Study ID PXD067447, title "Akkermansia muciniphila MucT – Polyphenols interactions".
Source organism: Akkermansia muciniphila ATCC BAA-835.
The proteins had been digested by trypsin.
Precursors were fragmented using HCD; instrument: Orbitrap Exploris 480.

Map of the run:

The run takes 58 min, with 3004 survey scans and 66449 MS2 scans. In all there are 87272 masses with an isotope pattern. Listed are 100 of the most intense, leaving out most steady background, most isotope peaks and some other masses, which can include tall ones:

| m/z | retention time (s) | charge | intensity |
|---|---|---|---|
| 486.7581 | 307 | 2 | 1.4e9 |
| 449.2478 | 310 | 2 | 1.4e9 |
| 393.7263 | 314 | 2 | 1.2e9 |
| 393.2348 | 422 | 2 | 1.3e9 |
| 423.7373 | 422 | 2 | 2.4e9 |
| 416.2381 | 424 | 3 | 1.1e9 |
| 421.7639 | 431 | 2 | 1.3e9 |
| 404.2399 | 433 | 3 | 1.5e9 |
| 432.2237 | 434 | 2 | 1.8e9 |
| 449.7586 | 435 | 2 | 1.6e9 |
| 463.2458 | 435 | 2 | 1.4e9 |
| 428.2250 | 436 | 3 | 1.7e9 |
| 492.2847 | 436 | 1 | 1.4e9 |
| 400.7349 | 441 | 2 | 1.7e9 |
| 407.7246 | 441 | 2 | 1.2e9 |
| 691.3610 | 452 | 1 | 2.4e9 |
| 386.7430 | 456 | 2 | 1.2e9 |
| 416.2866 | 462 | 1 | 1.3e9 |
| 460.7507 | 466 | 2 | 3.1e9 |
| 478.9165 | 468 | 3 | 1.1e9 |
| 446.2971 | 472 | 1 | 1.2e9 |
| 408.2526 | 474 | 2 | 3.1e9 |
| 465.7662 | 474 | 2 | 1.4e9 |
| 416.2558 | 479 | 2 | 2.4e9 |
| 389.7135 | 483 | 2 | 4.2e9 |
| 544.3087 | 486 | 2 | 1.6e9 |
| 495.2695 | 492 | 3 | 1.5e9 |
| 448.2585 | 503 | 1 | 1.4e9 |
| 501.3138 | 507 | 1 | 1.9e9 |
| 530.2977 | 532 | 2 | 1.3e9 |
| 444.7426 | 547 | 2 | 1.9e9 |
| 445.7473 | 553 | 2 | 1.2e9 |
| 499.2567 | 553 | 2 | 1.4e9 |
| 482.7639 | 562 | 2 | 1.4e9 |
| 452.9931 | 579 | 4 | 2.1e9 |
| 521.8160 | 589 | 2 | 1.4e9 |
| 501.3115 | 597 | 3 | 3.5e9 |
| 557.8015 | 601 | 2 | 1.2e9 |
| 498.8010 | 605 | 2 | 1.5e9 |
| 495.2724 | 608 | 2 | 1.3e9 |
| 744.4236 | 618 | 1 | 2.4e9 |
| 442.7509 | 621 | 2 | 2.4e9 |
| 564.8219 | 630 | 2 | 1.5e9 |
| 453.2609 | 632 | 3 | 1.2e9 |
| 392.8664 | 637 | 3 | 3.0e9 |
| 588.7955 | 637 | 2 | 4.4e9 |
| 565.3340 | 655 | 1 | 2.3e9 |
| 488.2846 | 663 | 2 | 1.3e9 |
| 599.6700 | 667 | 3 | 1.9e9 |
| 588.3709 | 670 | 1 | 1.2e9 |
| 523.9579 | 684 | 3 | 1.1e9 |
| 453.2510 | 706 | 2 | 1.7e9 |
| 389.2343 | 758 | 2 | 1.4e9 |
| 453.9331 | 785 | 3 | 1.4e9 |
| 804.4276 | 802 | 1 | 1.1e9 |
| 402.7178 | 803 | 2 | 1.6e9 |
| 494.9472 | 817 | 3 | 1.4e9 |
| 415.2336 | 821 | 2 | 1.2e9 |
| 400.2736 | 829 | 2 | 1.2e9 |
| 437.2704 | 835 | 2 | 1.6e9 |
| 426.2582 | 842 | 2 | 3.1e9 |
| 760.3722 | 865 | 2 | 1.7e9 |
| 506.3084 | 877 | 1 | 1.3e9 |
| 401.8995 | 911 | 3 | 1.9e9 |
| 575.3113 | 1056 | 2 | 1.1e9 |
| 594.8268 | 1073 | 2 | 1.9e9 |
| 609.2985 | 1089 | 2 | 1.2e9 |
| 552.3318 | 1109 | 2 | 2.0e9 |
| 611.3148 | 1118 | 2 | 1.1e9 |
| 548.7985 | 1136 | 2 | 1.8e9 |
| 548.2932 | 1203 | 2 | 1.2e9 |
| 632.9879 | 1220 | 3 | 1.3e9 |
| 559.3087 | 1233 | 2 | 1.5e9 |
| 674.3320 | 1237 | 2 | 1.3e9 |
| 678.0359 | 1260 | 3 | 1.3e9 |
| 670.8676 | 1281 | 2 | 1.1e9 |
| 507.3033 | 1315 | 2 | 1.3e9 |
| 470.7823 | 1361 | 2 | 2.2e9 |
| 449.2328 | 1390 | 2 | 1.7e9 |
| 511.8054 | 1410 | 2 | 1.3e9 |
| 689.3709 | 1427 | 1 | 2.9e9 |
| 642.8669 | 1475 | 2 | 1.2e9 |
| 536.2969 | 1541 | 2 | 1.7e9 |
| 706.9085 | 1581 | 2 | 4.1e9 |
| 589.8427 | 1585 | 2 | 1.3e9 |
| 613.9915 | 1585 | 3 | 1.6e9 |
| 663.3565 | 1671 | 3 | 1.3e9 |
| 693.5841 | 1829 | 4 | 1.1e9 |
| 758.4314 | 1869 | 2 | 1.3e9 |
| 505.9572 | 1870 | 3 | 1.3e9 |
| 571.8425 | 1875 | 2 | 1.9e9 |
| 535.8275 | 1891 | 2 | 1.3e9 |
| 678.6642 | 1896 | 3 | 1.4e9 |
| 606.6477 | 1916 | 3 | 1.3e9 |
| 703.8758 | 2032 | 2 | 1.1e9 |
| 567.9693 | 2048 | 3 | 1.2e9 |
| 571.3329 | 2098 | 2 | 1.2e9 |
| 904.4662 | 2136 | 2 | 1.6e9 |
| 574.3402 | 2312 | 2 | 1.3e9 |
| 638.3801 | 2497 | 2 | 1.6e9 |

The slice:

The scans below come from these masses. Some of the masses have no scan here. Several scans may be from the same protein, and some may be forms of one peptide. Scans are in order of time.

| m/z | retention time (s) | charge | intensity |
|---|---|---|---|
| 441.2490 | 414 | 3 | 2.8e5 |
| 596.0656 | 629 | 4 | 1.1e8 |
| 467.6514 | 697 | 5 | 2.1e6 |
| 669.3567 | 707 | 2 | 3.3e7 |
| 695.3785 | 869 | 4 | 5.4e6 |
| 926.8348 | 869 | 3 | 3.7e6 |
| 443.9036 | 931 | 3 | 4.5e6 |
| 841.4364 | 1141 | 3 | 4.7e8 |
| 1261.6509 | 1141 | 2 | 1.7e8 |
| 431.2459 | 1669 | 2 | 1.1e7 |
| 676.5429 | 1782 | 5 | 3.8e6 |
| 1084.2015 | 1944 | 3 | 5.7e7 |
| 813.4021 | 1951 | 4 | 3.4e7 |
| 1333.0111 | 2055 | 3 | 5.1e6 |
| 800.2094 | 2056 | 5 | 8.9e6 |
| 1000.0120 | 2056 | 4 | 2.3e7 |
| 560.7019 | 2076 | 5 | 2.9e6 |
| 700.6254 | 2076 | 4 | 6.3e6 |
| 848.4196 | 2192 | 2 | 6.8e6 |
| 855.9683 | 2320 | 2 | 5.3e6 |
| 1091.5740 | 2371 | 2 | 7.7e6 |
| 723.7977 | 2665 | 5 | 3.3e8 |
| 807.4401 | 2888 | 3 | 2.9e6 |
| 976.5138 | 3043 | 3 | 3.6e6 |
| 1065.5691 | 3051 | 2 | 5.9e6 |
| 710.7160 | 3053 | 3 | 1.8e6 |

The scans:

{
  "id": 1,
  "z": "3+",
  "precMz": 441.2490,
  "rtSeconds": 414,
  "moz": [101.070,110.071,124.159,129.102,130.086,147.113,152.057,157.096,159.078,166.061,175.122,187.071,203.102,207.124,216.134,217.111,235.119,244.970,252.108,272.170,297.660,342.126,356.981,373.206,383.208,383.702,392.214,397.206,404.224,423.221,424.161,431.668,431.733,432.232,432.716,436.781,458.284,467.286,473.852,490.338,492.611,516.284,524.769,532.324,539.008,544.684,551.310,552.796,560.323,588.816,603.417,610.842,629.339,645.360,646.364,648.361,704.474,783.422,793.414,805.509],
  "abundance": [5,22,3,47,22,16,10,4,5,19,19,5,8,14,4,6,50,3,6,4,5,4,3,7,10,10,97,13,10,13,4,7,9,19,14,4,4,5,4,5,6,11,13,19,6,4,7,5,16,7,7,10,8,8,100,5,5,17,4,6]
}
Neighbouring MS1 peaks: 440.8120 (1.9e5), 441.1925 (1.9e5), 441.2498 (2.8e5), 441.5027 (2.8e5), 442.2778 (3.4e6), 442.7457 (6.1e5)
Proposed peptide: TTGEQTTLSKKK - probable
From: Uncharacterized protein (Amuc_1099, B2UR40)
Peak labels: y1 = 147.113, y4 = 490.338, y5 = 603.417, y6 = 704.474, y7 = 805.509, y8^2 = 467.286, y10^2 = 560.323, y11^2 = 610.842, b2 = 203.102, y1-18 = 129.102, y1-17 = 130.086, y8-18^2 = 458.284, y10-18^2 = 551.310, imm(Q) = 101.070

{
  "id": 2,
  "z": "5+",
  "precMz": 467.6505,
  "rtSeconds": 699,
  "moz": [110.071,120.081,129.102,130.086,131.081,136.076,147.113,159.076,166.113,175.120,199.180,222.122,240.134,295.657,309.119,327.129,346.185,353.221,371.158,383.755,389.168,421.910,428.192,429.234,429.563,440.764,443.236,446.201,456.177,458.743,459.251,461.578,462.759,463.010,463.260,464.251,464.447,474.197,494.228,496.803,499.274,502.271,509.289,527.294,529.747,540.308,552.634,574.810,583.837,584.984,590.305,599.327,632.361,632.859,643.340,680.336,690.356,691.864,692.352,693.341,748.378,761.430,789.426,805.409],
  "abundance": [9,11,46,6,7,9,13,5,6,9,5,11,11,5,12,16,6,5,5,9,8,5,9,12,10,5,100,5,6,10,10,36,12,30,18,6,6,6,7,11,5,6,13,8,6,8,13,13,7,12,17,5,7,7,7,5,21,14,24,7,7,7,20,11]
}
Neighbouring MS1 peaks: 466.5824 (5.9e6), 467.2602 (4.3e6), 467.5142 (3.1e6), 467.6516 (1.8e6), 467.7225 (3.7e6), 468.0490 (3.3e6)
Proposed peptide: no reliable match

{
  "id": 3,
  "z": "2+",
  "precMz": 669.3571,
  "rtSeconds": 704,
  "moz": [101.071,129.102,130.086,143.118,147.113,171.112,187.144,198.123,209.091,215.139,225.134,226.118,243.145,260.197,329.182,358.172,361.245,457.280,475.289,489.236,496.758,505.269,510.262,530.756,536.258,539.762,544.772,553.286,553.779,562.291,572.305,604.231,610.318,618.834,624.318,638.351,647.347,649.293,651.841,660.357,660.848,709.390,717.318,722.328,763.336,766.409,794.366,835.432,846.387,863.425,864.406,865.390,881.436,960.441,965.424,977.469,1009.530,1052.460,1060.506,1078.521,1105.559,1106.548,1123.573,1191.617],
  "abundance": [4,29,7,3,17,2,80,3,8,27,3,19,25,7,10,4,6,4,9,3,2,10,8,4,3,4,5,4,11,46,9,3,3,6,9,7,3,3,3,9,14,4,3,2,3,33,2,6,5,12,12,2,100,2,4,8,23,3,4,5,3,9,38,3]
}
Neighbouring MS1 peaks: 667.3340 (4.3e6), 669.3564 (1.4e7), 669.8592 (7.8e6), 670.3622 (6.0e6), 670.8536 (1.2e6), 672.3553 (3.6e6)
Proposed peptide: no confident match

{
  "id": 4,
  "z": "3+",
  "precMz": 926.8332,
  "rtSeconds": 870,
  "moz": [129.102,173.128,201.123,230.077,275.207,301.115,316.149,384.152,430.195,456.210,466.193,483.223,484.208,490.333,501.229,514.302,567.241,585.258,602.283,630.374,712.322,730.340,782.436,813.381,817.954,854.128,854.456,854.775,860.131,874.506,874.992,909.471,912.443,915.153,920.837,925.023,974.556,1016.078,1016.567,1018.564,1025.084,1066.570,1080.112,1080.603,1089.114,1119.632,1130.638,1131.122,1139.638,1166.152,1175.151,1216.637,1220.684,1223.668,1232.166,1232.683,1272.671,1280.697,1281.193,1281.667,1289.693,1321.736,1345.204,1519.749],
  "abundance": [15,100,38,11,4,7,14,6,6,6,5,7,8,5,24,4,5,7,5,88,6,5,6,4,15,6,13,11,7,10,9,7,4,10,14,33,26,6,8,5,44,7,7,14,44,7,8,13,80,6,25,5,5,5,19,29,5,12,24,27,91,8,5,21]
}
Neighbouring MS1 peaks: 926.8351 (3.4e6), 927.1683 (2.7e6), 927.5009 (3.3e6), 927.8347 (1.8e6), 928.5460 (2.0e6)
Proposed peptide: TVDNATQTVTIANKTTGEQTTLSKKK - confident
From: Uncharacterized protein (Amuc_1099, B2UR40)
Peak labels: y2 = 275.207, y4 = 490.333, y10 = 1119.632, y11 = 1220.684, y12 = 1321.736, y14^2 = 782.436, y15^2 = 817.954, y16^2 = 874.506, y17^2 = 925.023, y18^2 = 974.556, y19^2 = 1025.084, y20^2 = 1089.114, y21^2 = 1139.638, y22^2 = 1175.151, y23^2 = 1232.166, y24^2 = 1289.693, y24^3 = 860.131, b2 = 201.123, b3 = 316.149, b4 = 430.195, b5 = 501.229, b6 = 602.283, b7 = 730.340, y1-18 = 129.102, y19-18^2 = 1016.078, y19-17^2 = 1016.567, y20-18^2 = 1080.112, y20-17^2 = 1080.603, y21-18^2 = 1130.638, y21-17^2 = 1131.122, y22-18^2 = 1166.152, y23-17^2 = 1223.668, y24-18^2 = 1280.697, y24-17^2 = 1281.193, b5-18 = 483.223, b5-17 = 484.208, b6-17 = 585.258, b7-18 = 712.322, b8-18 = 813.381, b9-18 = 912.443, a2 = 173.128, p-18^3 = 920.837, int DN = 230.077, int DNA = 301.115

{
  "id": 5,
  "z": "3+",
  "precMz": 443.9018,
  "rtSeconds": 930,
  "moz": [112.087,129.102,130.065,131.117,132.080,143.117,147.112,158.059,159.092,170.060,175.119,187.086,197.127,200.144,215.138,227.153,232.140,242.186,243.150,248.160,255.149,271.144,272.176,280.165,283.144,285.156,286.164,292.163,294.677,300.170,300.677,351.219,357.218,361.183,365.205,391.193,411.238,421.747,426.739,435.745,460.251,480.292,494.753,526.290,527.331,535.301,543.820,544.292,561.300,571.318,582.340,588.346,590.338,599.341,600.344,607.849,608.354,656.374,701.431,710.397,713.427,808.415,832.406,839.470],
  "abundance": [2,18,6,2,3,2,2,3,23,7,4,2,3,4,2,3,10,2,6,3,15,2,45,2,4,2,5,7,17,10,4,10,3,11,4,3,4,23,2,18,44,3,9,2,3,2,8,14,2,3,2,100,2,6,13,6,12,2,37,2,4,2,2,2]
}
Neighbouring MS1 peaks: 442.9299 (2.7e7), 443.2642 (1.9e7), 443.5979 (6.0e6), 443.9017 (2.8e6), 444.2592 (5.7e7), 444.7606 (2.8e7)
Proposed peptide: EIVRPC(+71.04)GLSER - possible
From: Endonuclease III (nth, B2UP17), if the peptide is right
Peak labels: y1 = 175.119, y3 = 391.193, y5 = 561.300, y7 = 832.406, y8^2 = 494.753, y9^2 = 544.292, b4-18 = 480.292, b7-18 = 808.415, a2 = 215.138, imm(R-17) = 112.087

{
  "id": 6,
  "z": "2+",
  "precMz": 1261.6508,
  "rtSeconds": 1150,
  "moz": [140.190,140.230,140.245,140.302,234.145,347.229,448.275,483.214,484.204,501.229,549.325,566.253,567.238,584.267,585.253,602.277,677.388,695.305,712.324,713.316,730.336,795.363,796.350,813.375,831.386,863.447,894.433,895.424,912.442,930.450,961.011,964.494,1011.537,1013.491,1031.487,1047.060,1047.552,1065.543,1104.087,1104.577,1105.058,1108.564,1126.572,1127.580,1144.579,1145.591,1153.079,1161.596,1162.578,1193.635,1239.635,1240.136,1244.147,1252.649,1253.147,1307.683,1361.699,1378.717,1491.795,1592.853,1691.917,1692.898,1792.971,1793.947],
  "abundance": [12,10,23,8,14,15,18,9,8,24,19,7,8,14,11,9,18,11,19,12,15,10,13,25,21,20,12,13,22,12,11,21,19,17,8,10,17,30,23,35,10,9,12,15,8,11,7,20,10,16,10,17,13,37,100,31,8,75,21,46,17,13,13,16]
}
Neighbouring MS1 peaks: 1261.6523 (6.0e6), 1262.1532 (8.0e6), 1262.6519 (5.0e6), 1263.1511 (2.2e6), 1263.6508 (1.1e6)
Against scan 4, this peptide measures about 256.19 Da lighter. Recurring here: scan 4's b5, b6 and b7. Moved by the same mass, divided by the ion's charge: scan 4's y4 to 234.145 (y2 here), y10 to 863.447 (y8 here), y11 to 964.494 (y9 here), y12 to 1065.543 (y10 here), y20^2 to 961.011 (y18^2 here).
Proposed peptide: TVDNATQTVTIANKTTGEQTTLSK - confident
From: Uncharacterized protein (Amuc_1099, B2UR40)
Peak labels: y2 = 234.145, y3 = 347.229, y4 = 448.275, y5 = 549.325, y6 = 677.388, y8 = 863.447, y9 = 964.494, y10 = 1065.543, y11 = 1193.635, y12 = 1307.683, y13 = 1378.717, y14 = 1491.795, y15 = 1592.853, y16 = 1691.917, y17 = 1792.971, y18^2 = 961.011, y19^2 = 1011.537, y20^2 = 1047.060, y21^2 = 1104.087, y22^2 = 1161.596, b5 = 501.229, b6 = 602.277, b7 = 730.336, b8 = 831.386, b9 = 930.450, b10 = 1031.487, b11 = 1144.579, y13-17 = 1361.699, y22-17^2 = 1153.079, b5-18 = 483.214, b5-17 = 484.204, b6-18 = 584.267, b6-17 = 585.253, b7-18 = 712.324, b7-17 = 713.316, b8-18 = 813.375, b9-18 = 912.442, b10-18 = 1013.491, b11-18 = 1126.572, p-18^2 = 1252.649, p-17^2 = 1253.147, b11-18 iso1 = 1127.580

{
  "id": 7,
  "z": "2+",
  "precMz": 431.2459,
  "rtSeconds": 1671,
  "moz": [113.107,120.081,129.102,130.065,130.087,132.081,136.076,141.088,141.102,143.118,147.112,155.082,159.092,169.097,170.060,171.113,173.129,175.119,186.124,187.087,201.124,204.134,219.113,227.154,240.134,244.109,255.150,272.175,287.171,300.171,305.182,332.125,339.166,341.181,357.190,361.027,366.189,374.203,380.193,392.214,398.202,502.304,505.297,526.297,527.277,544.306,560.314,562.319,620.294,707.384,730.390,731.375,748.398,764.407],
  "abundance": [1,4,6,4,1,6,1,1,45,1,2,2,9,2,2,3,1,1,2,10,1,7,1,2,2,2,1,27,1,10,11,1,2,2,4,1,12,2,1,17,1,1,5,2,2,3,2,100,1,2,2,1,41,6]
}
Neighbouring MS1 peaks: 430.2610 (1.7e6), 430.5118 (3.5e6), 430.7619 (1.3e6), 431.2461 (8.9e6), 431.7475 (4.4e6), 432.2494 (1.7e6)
Proposed peptide: LWGLSTGK - confident
From: Endonuclease III (nth, B2UP17)
Peak labels: y1 = 147.112, y2 = 204.134, y3 = 305.182, y4 = 392.214, y5 = 505.297, y6 = 562.319, y7 = 748.398, b2 = 300.171, b3 = 357.190, y1-18 = 129.102, y1-17 = 130.087, y2-18 = 186.124, y3-18 = 287.171, y4-18 = 374.203, y6-18 = 544.306, y7-18 = 730.390, y7-17 = 731.375, y7-17^2 = 366.189, a2 = 272.175, int GL-28 = 143.118, int GL = 171.113, int LS-28 = 173.129, int LS = 201.124, int WG = 244.109, imm(W) = 159.092

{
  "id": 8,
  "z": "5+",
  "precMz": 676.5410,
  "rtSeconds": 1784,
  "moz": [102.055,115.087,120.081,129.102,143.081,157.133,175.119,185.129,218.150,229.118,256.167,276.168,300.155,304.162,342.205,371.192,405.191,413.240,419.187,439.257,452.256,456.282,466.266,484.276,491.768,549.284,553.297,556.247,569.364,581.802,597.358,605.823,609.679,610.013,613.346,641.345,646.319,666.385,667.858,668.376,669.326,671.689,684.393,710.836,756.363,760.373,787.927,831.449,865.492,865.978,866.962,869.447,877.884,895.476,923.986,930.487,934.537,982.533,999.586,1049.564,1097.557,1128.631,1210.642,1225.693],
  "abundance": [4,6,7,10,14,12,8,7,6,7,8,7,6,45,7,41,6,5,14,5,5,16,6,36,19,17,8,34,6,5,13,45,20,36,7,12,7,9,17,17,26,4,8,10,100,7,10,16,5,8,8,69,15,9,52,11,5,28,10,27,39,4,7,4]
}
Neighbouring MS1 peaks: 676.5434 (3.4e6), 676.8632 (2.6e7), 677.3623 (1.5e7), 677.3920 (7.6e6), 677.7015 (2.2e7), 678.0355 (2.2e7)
Proposed peptide: KVNLTITAGPERDTSFEVEEGSDFRIPGDAK - possible
From: Uncharacterized protein (Amuc_1099, B2UR40), if the peptide is right
Peak labels: y2 = 218.150, y8^2 = 452.256, y11^2 = 581.802, y12^2 = 646.319, y13^2 = 710.836, y14^2 = 760.373, b17^2 = 930.487, y1-18 = 129.102, imm(E) = 102.055, imm(F) = 120.081

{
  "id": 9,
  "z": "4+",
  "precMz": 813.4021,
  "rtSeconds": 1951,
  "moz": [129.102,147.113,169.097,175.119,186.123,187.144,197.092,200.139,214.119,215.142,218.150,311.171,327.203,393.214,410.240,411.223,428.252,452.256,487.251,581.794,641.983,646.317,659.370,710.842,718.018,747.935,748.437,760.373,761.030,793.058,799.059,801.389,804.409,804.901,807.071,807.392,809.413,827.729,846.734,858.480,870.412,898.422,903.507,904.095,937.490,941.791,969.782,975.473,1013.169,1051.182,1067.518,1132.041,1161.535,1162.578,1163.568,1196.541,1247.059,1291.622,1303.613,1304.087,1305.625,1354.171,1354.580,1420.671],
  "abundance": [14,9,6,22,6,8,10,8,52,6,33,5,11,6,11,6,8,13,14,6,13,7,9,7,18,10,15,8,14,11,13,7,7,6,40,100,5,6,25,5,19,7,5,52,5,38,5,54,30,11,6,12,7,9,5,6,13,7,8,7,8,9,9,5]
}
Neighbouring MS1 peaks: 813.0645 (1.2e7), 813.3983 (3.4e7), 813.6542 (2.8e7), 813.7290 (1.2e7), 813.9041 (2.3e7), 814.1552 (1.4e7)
Proposed peptide: VNLTITAGPERDTSFEVEEGSDFRIPGDAK - confident
From: Uncharacterized protein (Amuc_1099, B2UR40)
Peak labels: y1 = 147.113, y2 = 218.150, y5 = 487.251, y8 = 903.507, y8^2 = 452.256, y11 = 1162.578, y11^2 = 581.794, y12 = 1291.622, y12^2 = 646.317, y13 = 1420.671, y13^2 = 710.842, y14^2 = 760.373, y16^2 = 898.422, y22^3 = 827.729, y23^3 = 846.734, y24^3 = 870.412, y25^3 = 904.095, y26^3 = 941.791, y27^3 = 975.473, y28^3 = 1013.169, y29^3 = 1051.182, b2 = 214.119, b3 = 327.203, b4 = 428.252, y1-18 = 129.102, y2-18 = 200.139, b2-17 = 197.092, b4-18 = 410.240, b4-17 = 411.223, a2 = 186.123

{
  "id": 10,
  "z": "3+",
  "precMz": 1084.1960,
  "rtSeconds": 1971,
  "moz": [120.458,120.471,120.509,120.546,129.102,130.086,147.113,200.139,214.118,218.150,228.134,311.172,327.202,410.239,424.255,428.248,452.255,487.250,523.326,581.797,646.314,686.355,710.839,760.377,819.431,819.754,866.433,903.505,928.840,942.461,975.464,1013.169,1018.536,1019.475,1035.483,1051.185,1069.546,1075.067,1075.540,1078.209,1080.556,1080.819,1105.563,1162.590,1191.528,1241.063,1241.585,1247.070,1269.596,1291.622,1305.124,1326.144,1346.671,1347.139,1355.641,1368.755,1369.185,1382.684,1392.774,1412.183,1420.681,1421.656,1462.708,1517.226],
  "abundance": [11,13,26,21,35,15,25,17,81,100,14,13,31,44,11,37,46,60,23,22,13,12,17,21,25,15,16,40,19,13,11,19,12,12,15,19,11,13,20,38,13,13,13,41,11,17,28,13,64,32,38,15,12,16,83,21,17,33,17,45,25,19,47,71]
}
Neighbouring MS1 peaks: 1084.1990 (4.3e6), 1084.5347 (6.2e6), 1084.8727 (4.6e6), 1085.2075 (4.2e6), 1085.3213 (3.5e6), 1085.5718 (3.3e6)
Same neutral mass as scan 9, at another charge and at about the same time. Recurring here: scan 9's y11^2, y12, y12^2, y13, y13^2, y14^2, y27^3 and y28^3.
Proposed peptide: VNLTITAGPERDTSFEVEEGSDFRIPGDAK - probable
From: Uncharacterized protein (Amuc_1099, B2UR40)
Peak labels: y1 = 147.113, y2 = 218.150, y5 = 487.250, y8 = 903.505, y8^2 = 452.255, y9 = 1018.536, y10 = 1105.563, y11 = 1162.590, y11^2 = 581.797, y12 = 1291.622, y12^2 = 646.314, y13 = 1420.681, y13^2 = 710.839, y14^2 = 760.377, y22^2 = 1241.063, y23^2 = 1269.596, y24^2 = 1305.124, y25^2 = 1355.641, y26^2 = 1412.183, y27^2 = 1462.708, y27^3 = 975.464, y28^3 = 1013.169, b2 = 214.118, b3 = 327.202, b4 = 428.248, b16^2 = 866.433, b24^2 = 1326.144, b25^2 = 1382.684, b28^2 = 1517.226, y1-18 = 129.102, y1-17 = 130.086, y2-18 = 200.139, y25-17^2 = 1347.139, b4-18 = 410.239, b5-18 = 523.326, p-18^3 = 1078.209, int NL = 228.134

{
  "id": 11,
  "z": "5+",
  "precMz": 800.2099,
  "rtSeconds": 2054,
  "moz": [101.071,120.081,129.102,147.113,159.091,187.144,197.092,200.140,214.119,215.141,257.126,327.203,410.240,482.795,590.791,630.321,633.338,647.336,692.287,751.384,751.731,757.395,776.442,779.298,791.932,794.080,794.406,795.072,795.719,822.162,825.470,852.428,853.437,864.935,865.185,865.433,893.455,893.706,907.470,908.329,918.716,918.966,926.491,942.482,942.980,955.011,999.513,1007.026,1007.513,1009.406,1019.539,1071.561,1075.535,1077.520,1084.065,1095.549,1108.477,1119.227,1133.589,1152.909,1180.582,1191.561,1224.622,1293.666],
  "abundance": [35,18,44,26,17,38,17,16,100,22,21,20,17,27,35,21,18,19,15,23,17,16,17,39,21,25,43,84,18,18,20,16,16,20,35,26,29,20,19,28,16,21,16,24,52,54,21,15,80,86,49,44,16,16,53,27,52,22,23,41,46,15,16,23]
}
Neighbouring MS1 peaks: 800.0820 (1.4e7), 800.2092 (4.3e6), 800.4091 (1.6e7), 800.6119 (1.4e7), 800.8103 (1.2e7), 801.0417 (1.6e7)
Against scan 9, this peptide measures about 746.43 Da heavier. The peaks in common include scan 9's b2, b3 and y1. Shifted by that mass, divided by the ion's charge: that scan's y8^2 to 825.470 (y14^2 here), y11^2 to 955.011 (y17^2 here), y12^2 to 1019.539 (y18^2 here), y13^2 to 1084.065 (y19^2 here), y14^2 to 1133.589 (y20^2 here).
Proposed peptide: VNLTITAGPERDTSFEVEEGSDFRIPGDAKQIYTLK - probable
From: Uncharacterized protein (Amuc_1099, B2UR40)
Peak labels: y1 = 147.113, y8^2 = 482.795, y14^2 = 825.470, y16^2 = 926.491, y17^2 = 955.011, y18^2 = 1019.539, y19^2 = 1084.065, y20^2 = 1133.589, y29^3 = 1095.549, y30^3 = 1119.227, y31^3 = 1152.909, b2 = 214.119, b3 = 327.203, y1-18 = 129.102, y19-17^2 = 1075.535, b2-17 = 197.092, b4-18 = 410.240, imm(Q) = 101.071, imm(F) = 120.081
Likely also present: LVHNALQSMEGIVTESEEGDSR (3+, m/z 801.05): y6 = 692.287, b7 = 776.442, y9 = 1009.406, y10 = 1108.477, b11 = 1180.582, b12 = 1293.666

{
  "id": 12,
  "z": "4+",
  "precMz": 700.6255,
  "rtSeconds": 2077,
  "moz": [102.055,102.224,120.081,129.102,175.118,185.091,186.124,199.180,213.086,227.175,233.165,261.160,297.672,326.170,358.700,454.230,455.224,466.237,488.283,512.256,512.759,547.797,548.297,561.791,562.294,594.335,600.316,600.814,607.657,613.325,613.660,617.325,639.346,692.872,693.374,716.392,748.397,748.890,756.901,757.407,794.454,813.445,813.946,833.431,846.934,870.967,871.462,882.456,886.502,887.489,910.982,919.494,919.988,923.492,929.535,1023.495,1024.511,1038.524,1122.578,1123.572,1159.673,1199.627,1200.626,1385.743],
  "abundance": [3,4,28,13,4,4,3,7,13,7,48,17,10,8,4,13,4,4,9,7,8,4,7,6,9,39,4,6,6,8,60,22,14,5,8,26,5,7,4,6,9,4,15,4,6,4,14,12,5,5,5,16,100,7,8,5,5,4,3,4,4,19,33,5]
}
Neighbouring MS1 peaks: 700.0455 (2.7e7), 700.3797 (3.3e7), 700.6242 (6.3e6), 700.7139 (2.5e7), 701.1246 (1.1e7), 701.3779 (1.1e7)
Proposed peptide: ILVEKYEGKVPCDFAALESLPGVGHK - probable
From: Endonuclease III (nth, B2UP17)
Peak labels: y6 = 594.335, y6^2 = 297.672, y8 = 794.454, y9 = 923.492, b2 = 227.175, b10 = 1159.673, b15^2 = 846.934, b16^2 = 882.456, y1-18 = 129.102, b19-17^2 = 1038.524, a2 = 199.180, imm(E) = 102.055, imm(F) = 120.081
Likely also present: FLPDLQGKPSEAVVEELAR (3+, m/z 700.04): y1 = 175.118, b2 = 261.160, y4 = 488.283, y5 = 617.325, y6 = 716.392, y8 = 886.502, y11 = 1199.627

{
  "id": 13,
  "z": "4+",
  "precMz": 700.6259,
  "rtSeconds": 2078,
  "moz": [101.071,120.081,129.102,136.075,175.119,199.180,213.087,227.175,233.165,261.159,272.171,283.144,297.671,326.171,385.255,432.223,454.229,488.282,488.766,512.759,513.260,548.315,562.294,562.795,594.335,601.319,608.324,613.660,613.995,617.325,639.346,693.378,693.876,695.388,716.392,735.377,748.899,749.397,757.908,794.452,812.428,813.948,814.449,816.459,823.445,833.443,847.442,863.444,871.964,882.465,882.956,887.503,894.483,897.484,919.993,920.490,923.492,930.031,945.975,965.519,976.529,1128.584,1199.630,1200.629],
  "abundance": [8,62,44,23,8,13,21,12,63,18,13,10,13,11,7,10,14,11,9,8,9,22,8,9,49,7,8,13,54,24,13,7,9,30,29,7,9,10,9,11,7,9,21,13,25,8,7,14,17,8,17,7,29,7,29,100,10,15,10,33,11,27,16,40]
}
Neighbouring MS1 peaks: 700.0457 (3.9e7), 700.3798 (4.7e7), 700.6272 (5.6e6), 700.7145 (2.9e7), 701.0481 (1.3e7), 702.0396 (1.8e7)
The same precursor as scan 12 and at about the same time. Shared peaks include that scan's b2, y6, y6^2, y8 and y9.
Proposed peptide: ILVEKYEGKVPCDFAALESLPGVGHK - possible
From: Endonuclease III (nth, B2UP17), if the peptide is right
Peak labels: y6 = 594.335, y6^2 = 297.671, y8 = 794.452, y9 = 923.492, b2 = 227.175, y1-18 = 129.102, a2 = 199.180, imm(F) = 120.081, imm(Y) = 136.075
Likely also present: FLPDLQGKPSEAVVEELAR (3+, m/z 700.04): y1 = 175.119, b2 = 261.159, y4 = 488.282, y5 = 617.325, y6 = 716.392, y11 = 1199.630

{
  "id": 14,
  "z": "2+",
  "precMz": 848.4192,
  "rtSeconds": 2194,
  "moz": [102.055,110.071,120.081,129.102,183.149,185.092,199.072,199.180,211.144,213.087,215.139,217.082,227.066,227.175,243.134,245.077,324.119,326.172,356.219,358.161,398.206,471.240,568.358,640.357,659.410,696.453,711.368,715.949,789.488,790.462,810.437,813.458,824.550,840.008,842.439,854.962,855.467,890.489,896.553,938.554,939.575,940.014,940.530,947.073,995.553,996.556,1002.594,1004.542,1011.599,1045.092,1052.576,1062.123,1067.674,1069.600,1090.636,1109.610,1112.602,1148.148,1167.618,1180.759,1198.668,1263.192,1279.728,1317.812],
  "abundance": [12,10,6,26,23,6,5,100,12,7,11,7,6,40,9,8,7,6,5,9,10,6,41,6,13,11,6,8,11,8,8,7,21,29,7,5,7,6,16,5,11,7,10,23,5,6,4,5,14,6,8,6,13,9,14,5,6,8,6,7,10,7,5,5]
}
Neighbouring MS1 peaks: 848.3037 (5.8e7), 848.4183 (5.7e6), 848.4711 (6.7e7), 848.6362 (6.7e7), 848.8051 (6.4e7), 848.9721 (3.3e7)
Proposed peptide: unidentified

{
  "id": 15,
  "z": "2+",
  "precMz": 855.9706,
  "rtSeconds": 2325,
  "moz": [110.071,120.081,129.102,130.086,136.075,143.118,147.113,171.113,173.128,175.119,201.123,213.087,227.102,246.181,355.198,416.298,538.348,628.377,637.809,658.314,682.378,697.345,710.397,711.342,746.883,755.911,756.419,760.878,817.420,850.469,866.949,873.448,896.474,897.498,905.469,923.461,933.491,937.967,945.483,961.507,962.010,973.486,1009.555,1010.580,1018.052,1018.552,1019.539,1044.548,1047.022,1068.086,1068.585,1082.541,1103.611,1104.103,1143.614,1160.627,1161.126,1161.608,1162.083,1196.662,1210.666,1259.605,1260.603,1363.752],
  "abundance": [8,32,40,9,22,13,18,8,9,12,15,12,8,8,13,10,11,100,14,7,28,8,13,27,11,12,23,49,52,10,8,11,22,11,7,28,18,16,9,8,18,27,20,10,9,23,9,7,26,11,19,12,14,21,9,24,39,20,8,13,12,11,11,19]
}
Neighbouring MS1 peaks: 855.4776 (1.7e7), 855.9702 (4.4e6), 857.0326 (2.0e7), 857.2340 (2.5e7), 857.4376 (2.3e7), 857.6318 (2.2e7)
Proposed peptide: SLFPEKLWGDLHLR - confident
From: Endonuclease III (nth, B2UP17)
Peak labels: y1 = 175.119, y4 = 538.348, y6 = 710.397, y7 = 896.474, y8 = 1009.555, y11 = 1363.752, y11^2 = 682.378, y12^2 = 755.911, b2 = 201.123, a2 = 173.128, imm(H) = 110.071, imm(F) = 120.081

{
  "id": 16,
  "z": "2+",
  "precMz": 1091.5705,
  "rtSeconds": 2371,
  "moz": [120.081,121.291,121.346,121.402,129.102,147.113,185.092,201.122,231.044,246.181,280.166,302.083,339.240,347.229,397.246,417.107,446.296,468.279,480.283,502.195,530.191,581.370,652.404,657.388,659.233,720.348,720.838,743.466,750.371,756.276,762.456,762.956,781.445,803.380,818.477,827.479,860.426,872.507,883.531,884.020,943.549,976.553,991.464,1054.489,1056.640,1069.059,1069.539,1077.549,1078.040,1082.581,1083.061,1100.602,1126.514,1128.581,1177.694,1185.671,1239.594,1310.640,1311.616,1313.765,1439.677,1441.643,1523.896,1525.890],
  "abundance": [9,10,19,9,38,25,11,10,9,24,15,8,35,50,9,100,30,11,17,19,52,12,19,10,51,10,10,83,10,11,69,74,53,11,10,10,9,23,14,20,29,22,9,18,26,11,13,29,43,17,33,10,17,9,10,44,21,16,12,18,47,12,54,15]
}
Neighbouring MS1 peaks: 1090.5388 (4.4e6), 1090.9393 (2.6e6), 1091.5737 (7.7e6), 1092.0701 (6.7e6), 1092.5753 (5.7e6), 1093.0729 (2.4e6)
Proposed peptide: unknown

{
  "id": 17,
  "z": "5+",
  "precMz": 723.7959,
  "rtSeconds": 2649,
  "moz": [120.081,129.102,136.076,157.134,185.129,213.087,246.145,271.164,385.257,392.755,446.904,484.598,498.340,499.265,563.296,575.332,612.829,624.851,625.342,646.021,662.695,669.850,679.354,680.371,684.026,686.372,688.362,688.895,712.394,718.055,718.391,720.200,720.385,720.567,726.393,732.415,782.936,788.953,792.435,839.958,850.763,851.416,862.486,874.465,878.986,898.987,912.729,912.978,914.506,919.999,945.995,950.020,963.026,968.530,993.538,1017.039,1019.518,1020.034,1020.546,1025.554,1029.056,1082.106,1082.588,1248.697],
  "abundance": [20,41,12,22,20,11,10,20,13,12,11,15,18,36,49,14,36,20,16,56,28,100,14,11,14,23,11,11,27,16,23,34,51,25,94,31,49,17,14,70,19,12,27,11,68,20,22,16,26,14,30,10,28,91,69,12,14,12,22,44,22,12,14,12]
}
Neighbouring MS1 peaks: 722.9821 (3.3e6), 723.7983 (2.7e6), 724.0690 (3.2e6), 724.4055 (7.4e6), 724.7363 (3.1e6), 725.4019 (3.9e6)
Proposed peptide: TTGIHLFYNGRVPFFLVLAGYFLGRNITWNK - possible or FGIPAVELVLTNLHAGGKFGQGAYKYSGGLHGVGAK selected as M+1 - unlikely
Another sequence also explains some of the peaks.
From: Acyltransferase 3 domain-containing protein (CXU22_05175, A0A2N8HDJ9), if the peptide is right
Peak labels under the best match: y10 = 1248.697, y10^2 = 624.851, y18^3 = 720.385, b12^2 = 680.371, y1-18 = 129.102, p-18^5 = 720.200, imm(F) = 120.081, imm(Y) = 136.076

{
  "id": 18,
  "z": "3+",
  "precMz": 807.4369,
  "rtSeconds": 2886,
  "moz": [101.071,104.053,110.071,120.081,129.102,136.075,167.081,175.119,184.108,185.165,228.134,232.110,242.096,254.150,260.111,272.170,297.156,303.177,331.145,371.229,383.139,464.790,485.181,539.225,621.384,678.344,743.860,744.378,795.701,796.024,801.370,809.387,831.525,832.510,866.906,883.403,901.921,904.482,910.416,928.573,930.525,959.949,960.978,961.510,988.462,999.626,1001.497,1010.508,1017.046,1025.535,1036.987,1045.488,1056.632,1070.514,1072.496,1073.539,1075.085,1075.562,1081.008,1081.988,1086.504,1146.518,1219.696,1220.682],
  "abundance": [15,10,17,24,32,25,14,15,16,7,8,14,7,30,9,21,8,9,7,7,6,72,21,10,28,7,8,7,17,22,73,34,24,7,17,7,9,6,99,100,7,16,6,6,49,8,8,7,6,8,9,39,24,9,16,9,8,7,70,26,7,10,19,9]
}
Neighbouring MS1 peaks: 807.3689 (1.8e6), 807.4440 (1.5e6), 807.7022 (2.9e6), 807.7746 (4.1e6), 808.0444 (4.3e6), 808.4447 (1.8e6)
Proposed peptide: ASIVQEELMSLYGAPPIPLVHR - confident
From: Endonuclease III (nth, B2UP17)
Peak labels: y1 = 175.119, y5 = 621.384, y7 = 831.525, y8 = 928.573, y8^2 = 464.790, y10 = 1056.632, y11 = 1219.696, y17^2 = 961.510, y18^2 = 1025.535, y19^2 = 1075.085, b4 = 371.229, b9 = 1001.497, b3-18 = 254.150, b10-18 = 1070.514, imm(Q) = 101.071, imm(M) = 104.053, imm(H) = 110.071, imm(Y) = 136.075

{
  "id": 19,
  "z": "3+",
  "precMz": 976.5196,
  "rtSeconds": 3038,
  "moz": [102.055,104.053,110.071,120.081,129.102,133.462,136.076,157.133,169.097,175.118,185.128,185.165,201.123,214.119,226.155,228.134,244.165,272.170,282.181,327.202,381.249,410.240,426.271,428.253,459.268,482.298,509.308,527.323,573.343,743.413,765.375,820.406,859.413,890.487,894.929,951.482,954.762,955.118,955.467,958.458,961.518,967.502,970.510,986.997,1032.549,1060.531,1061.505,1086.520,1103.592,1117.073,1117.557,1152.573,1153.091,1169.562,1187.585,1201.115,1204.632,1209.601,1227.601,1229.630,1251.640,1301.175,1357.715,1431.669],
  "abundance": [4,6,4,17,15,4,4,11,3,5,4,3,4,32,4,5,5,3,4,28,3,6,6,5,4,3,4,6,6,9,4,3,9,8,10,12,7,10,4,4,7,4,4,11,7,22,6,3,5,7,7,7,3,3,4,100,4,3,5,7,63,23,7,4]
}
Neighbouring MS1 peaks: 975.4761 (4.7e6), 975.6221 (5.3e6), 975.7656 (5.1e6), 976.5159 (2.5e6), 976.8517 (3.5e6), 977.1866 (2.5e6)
Proposed peptide: VNLVTPALFALASTPEEMARQDVEAVR - confident
From: Endonuclease III (nth, B2UP17)
Peak labels: y1 = 175.118, y5 = 573.343, y13^2 = 765.375, y15^2 = 859.413, y16^2 = 894.929, y17^2 = 951.482, y18^2 = 986.997, y19^2 = 1060.531, y20^2 = 1117.073, y21^2 = 1152.573, y22^2 = 1201.115, y23^2 = 1251.640, y24^2 = 1301.175, y25^2 = 1357.715, b2 = 214.119, b3 = 327.202, b4 = 426.271, b5 = 527.323, b5-18 = 509.308, p-18^3 = 970.510, int AL-28 = 157.133, int PA = 169.097, int AL = 185.128, int VT = 201.123, int NL = 228.134, int PAL = 282.181, int NLVT = 428.253, imm(E) = 102.055, imm(M) = 104.053, imm(F) = 120.081

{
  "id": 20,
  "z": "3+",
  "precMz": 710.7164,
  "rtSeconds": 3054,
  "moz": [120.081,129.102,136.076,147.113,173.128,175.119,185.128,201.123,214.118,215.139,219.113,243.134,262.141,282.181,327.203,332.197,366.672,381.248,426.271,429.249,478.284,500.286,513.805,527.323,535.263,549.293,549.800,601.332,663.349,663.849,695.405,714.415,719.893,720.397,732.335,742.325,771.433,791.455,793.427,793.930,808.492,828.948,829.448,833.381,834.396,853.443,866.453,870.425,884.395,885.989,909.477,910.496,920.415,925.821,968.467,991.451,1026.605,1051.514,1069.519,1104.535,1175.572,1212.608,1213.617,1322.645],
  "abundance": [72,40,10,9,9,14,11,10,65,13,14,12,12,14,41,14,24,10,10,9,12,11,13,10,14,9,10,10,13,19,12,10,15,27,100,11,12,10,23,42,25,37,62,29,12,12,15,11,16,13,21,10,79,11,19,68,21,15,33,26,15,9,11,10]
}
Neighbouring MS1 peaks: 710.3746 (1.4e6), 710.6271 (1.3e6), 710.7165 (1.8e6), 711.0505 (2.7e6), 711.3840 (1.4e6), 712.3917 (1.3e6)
Compared with scan 19, the neutral mass is about 797.41 Da lighter. Recurring here: that scan's b2, b3, b4, b5 and y1. Moved by the same mass, divided by the ion's charge: scan 19's y13^2 to 366.672 (y6^2 here).
Proposed peptide: VNLVTPALFALASTPEEMAR - confident
From: Endonuclease III (nth, B2UP17)
Peak labels: y1 = 175.119, y6 = 732.335, y6^2 = 366.672, y7 = 833.381, y8 = 920.415, y9 = 991.451, y10 = 1104.535, y11 = 1175.572, y12 = 1322.645, b2 = 214.118, b3 = 327.203, b4 = 426.271, b5 = 527.323, b7 = 695.405, b8 = 808.492, b10 = 1026.605, int VT-28 = 173.128, int AL = 185.128, int VT = 201.123, int FA = 219.113, int PAL = 282.181, int ALF = 332.197, int PALF = 429.249, int PALFA = 500.286, imm(F) = 120.081

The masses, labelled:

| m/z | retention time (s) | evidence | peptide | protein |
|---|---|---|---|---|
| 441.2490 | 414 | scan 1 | TTGEQTTLSKKK | Uncharacterized protein (B2UR40) |
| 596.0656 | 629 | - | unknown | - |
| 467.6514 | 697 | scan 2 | unknown | - |
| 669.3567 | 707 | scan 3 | unknown | - |
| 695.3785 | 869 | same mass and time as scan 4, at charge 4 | TVDNATQTVTIANKTTGEQTTLSKKK | Uncharacterized protein (B2UR40) |
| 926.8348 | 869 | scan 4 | TVDNATQTVTIANKTTGEQTTLSKKK | Uncharacterized protein (B2UR40) |
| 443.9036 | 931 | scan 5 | EIVRPC(+71.04)GLSER (only a guess) | nth, if the peptide is right |
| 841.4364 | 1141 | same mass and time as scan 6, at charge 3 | TVDNATQTVTIANKTTGEQTTLSK | Uncharacterized protein (B2UR40) |
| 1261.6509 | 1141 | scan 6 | TVDNATQTVTIANKTTGEQTTLSK | Uncharacterized protein (B2UR40) |
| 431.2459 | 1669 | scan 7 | LWGLSTGK | nth |
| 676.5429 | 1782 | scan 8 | KVNLTITAGPERDTSFEVEEGSDFRIPGDAK (uncertain) | Uncharacterized protein (B2UR40), if the peptide is right |
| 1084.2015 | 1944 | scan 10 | VNLTITAGPERDTSFEVEEGSDFRIPGDAK | Uncharacterized protein (B2UR40) |
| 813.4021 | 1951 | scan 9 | VNLTITAGPERDTSFEVEEGSDFRIPGDAK | Uncharacterized protein (B2UR40) |
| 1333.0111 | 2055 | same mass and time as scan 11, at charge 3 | VNLTITAGPERDTSFEVEEGSDFRIPGDAKQIYTLK | Uncharacterized protein (B2UR40) |
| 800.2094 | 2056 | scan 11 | VNLTITAGPERDTSFEVEEGSDFRIPGDAKQIYTLK | Uncharacterized protein (B2UR40) |
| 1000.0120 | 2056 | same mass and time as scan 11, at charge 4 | VNLTITAGPERDTSFEVEEGSDFRIPGDAKQIYTLK | Uncharacterized protein (B2UR40) |
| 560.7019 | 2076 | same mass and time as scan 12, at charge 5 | ILVEKYEGKVPCDFAALESLPGVGHK | nth |
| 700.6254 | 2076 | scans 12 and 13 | ILVEKYEGKVPCDFAALESLPGVGHK | nth |
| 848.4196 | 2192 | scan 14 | unknown | - |
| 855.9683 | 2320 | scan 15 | SLFPEKLWGDLHLR | nth |
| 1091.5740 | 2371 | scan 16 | unknown | - |
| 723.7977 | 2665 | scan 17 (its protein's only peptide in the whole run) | TTGIHLFYNGRVPFFLVLAGYFLGRNITWNK (only a guess) | Acyltransferase 3 domain-containing protein (A0A2N8HDJ9), if the peptide is right (rests on one peptide) |
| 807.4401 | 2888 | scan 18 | ASIVQEELMSLYGAPPIPLVHR | nth |
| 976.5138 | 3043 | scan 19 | VNLVTPALFALASTPEEMARQDVEAVR | nth |
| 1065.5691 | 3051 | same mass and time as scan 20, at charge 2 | VNLVTPALFALASTPEEMAR | nth |
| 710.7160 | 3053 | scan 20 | VNLVTPALFALASTPEEMAR | nth |

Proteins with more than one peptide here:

- Scans 1, 4, 6, 9, 10 and 11: 5 peptides of Uncharacterized protein (Amuc_1099, B2UR40). These scans cover residues 276-337 of its 337 residues. Scan 8 may belong here too.
- Scans 7, 12, 15, 18, 19 and 20: 6 peptides of Endonuclease III (nth, B2UP17). These scans cover residues 7-28, 48-74, 96-121, 148-155 and 166-179 of its 212 residues. Scans 5 and 13 may belong here too.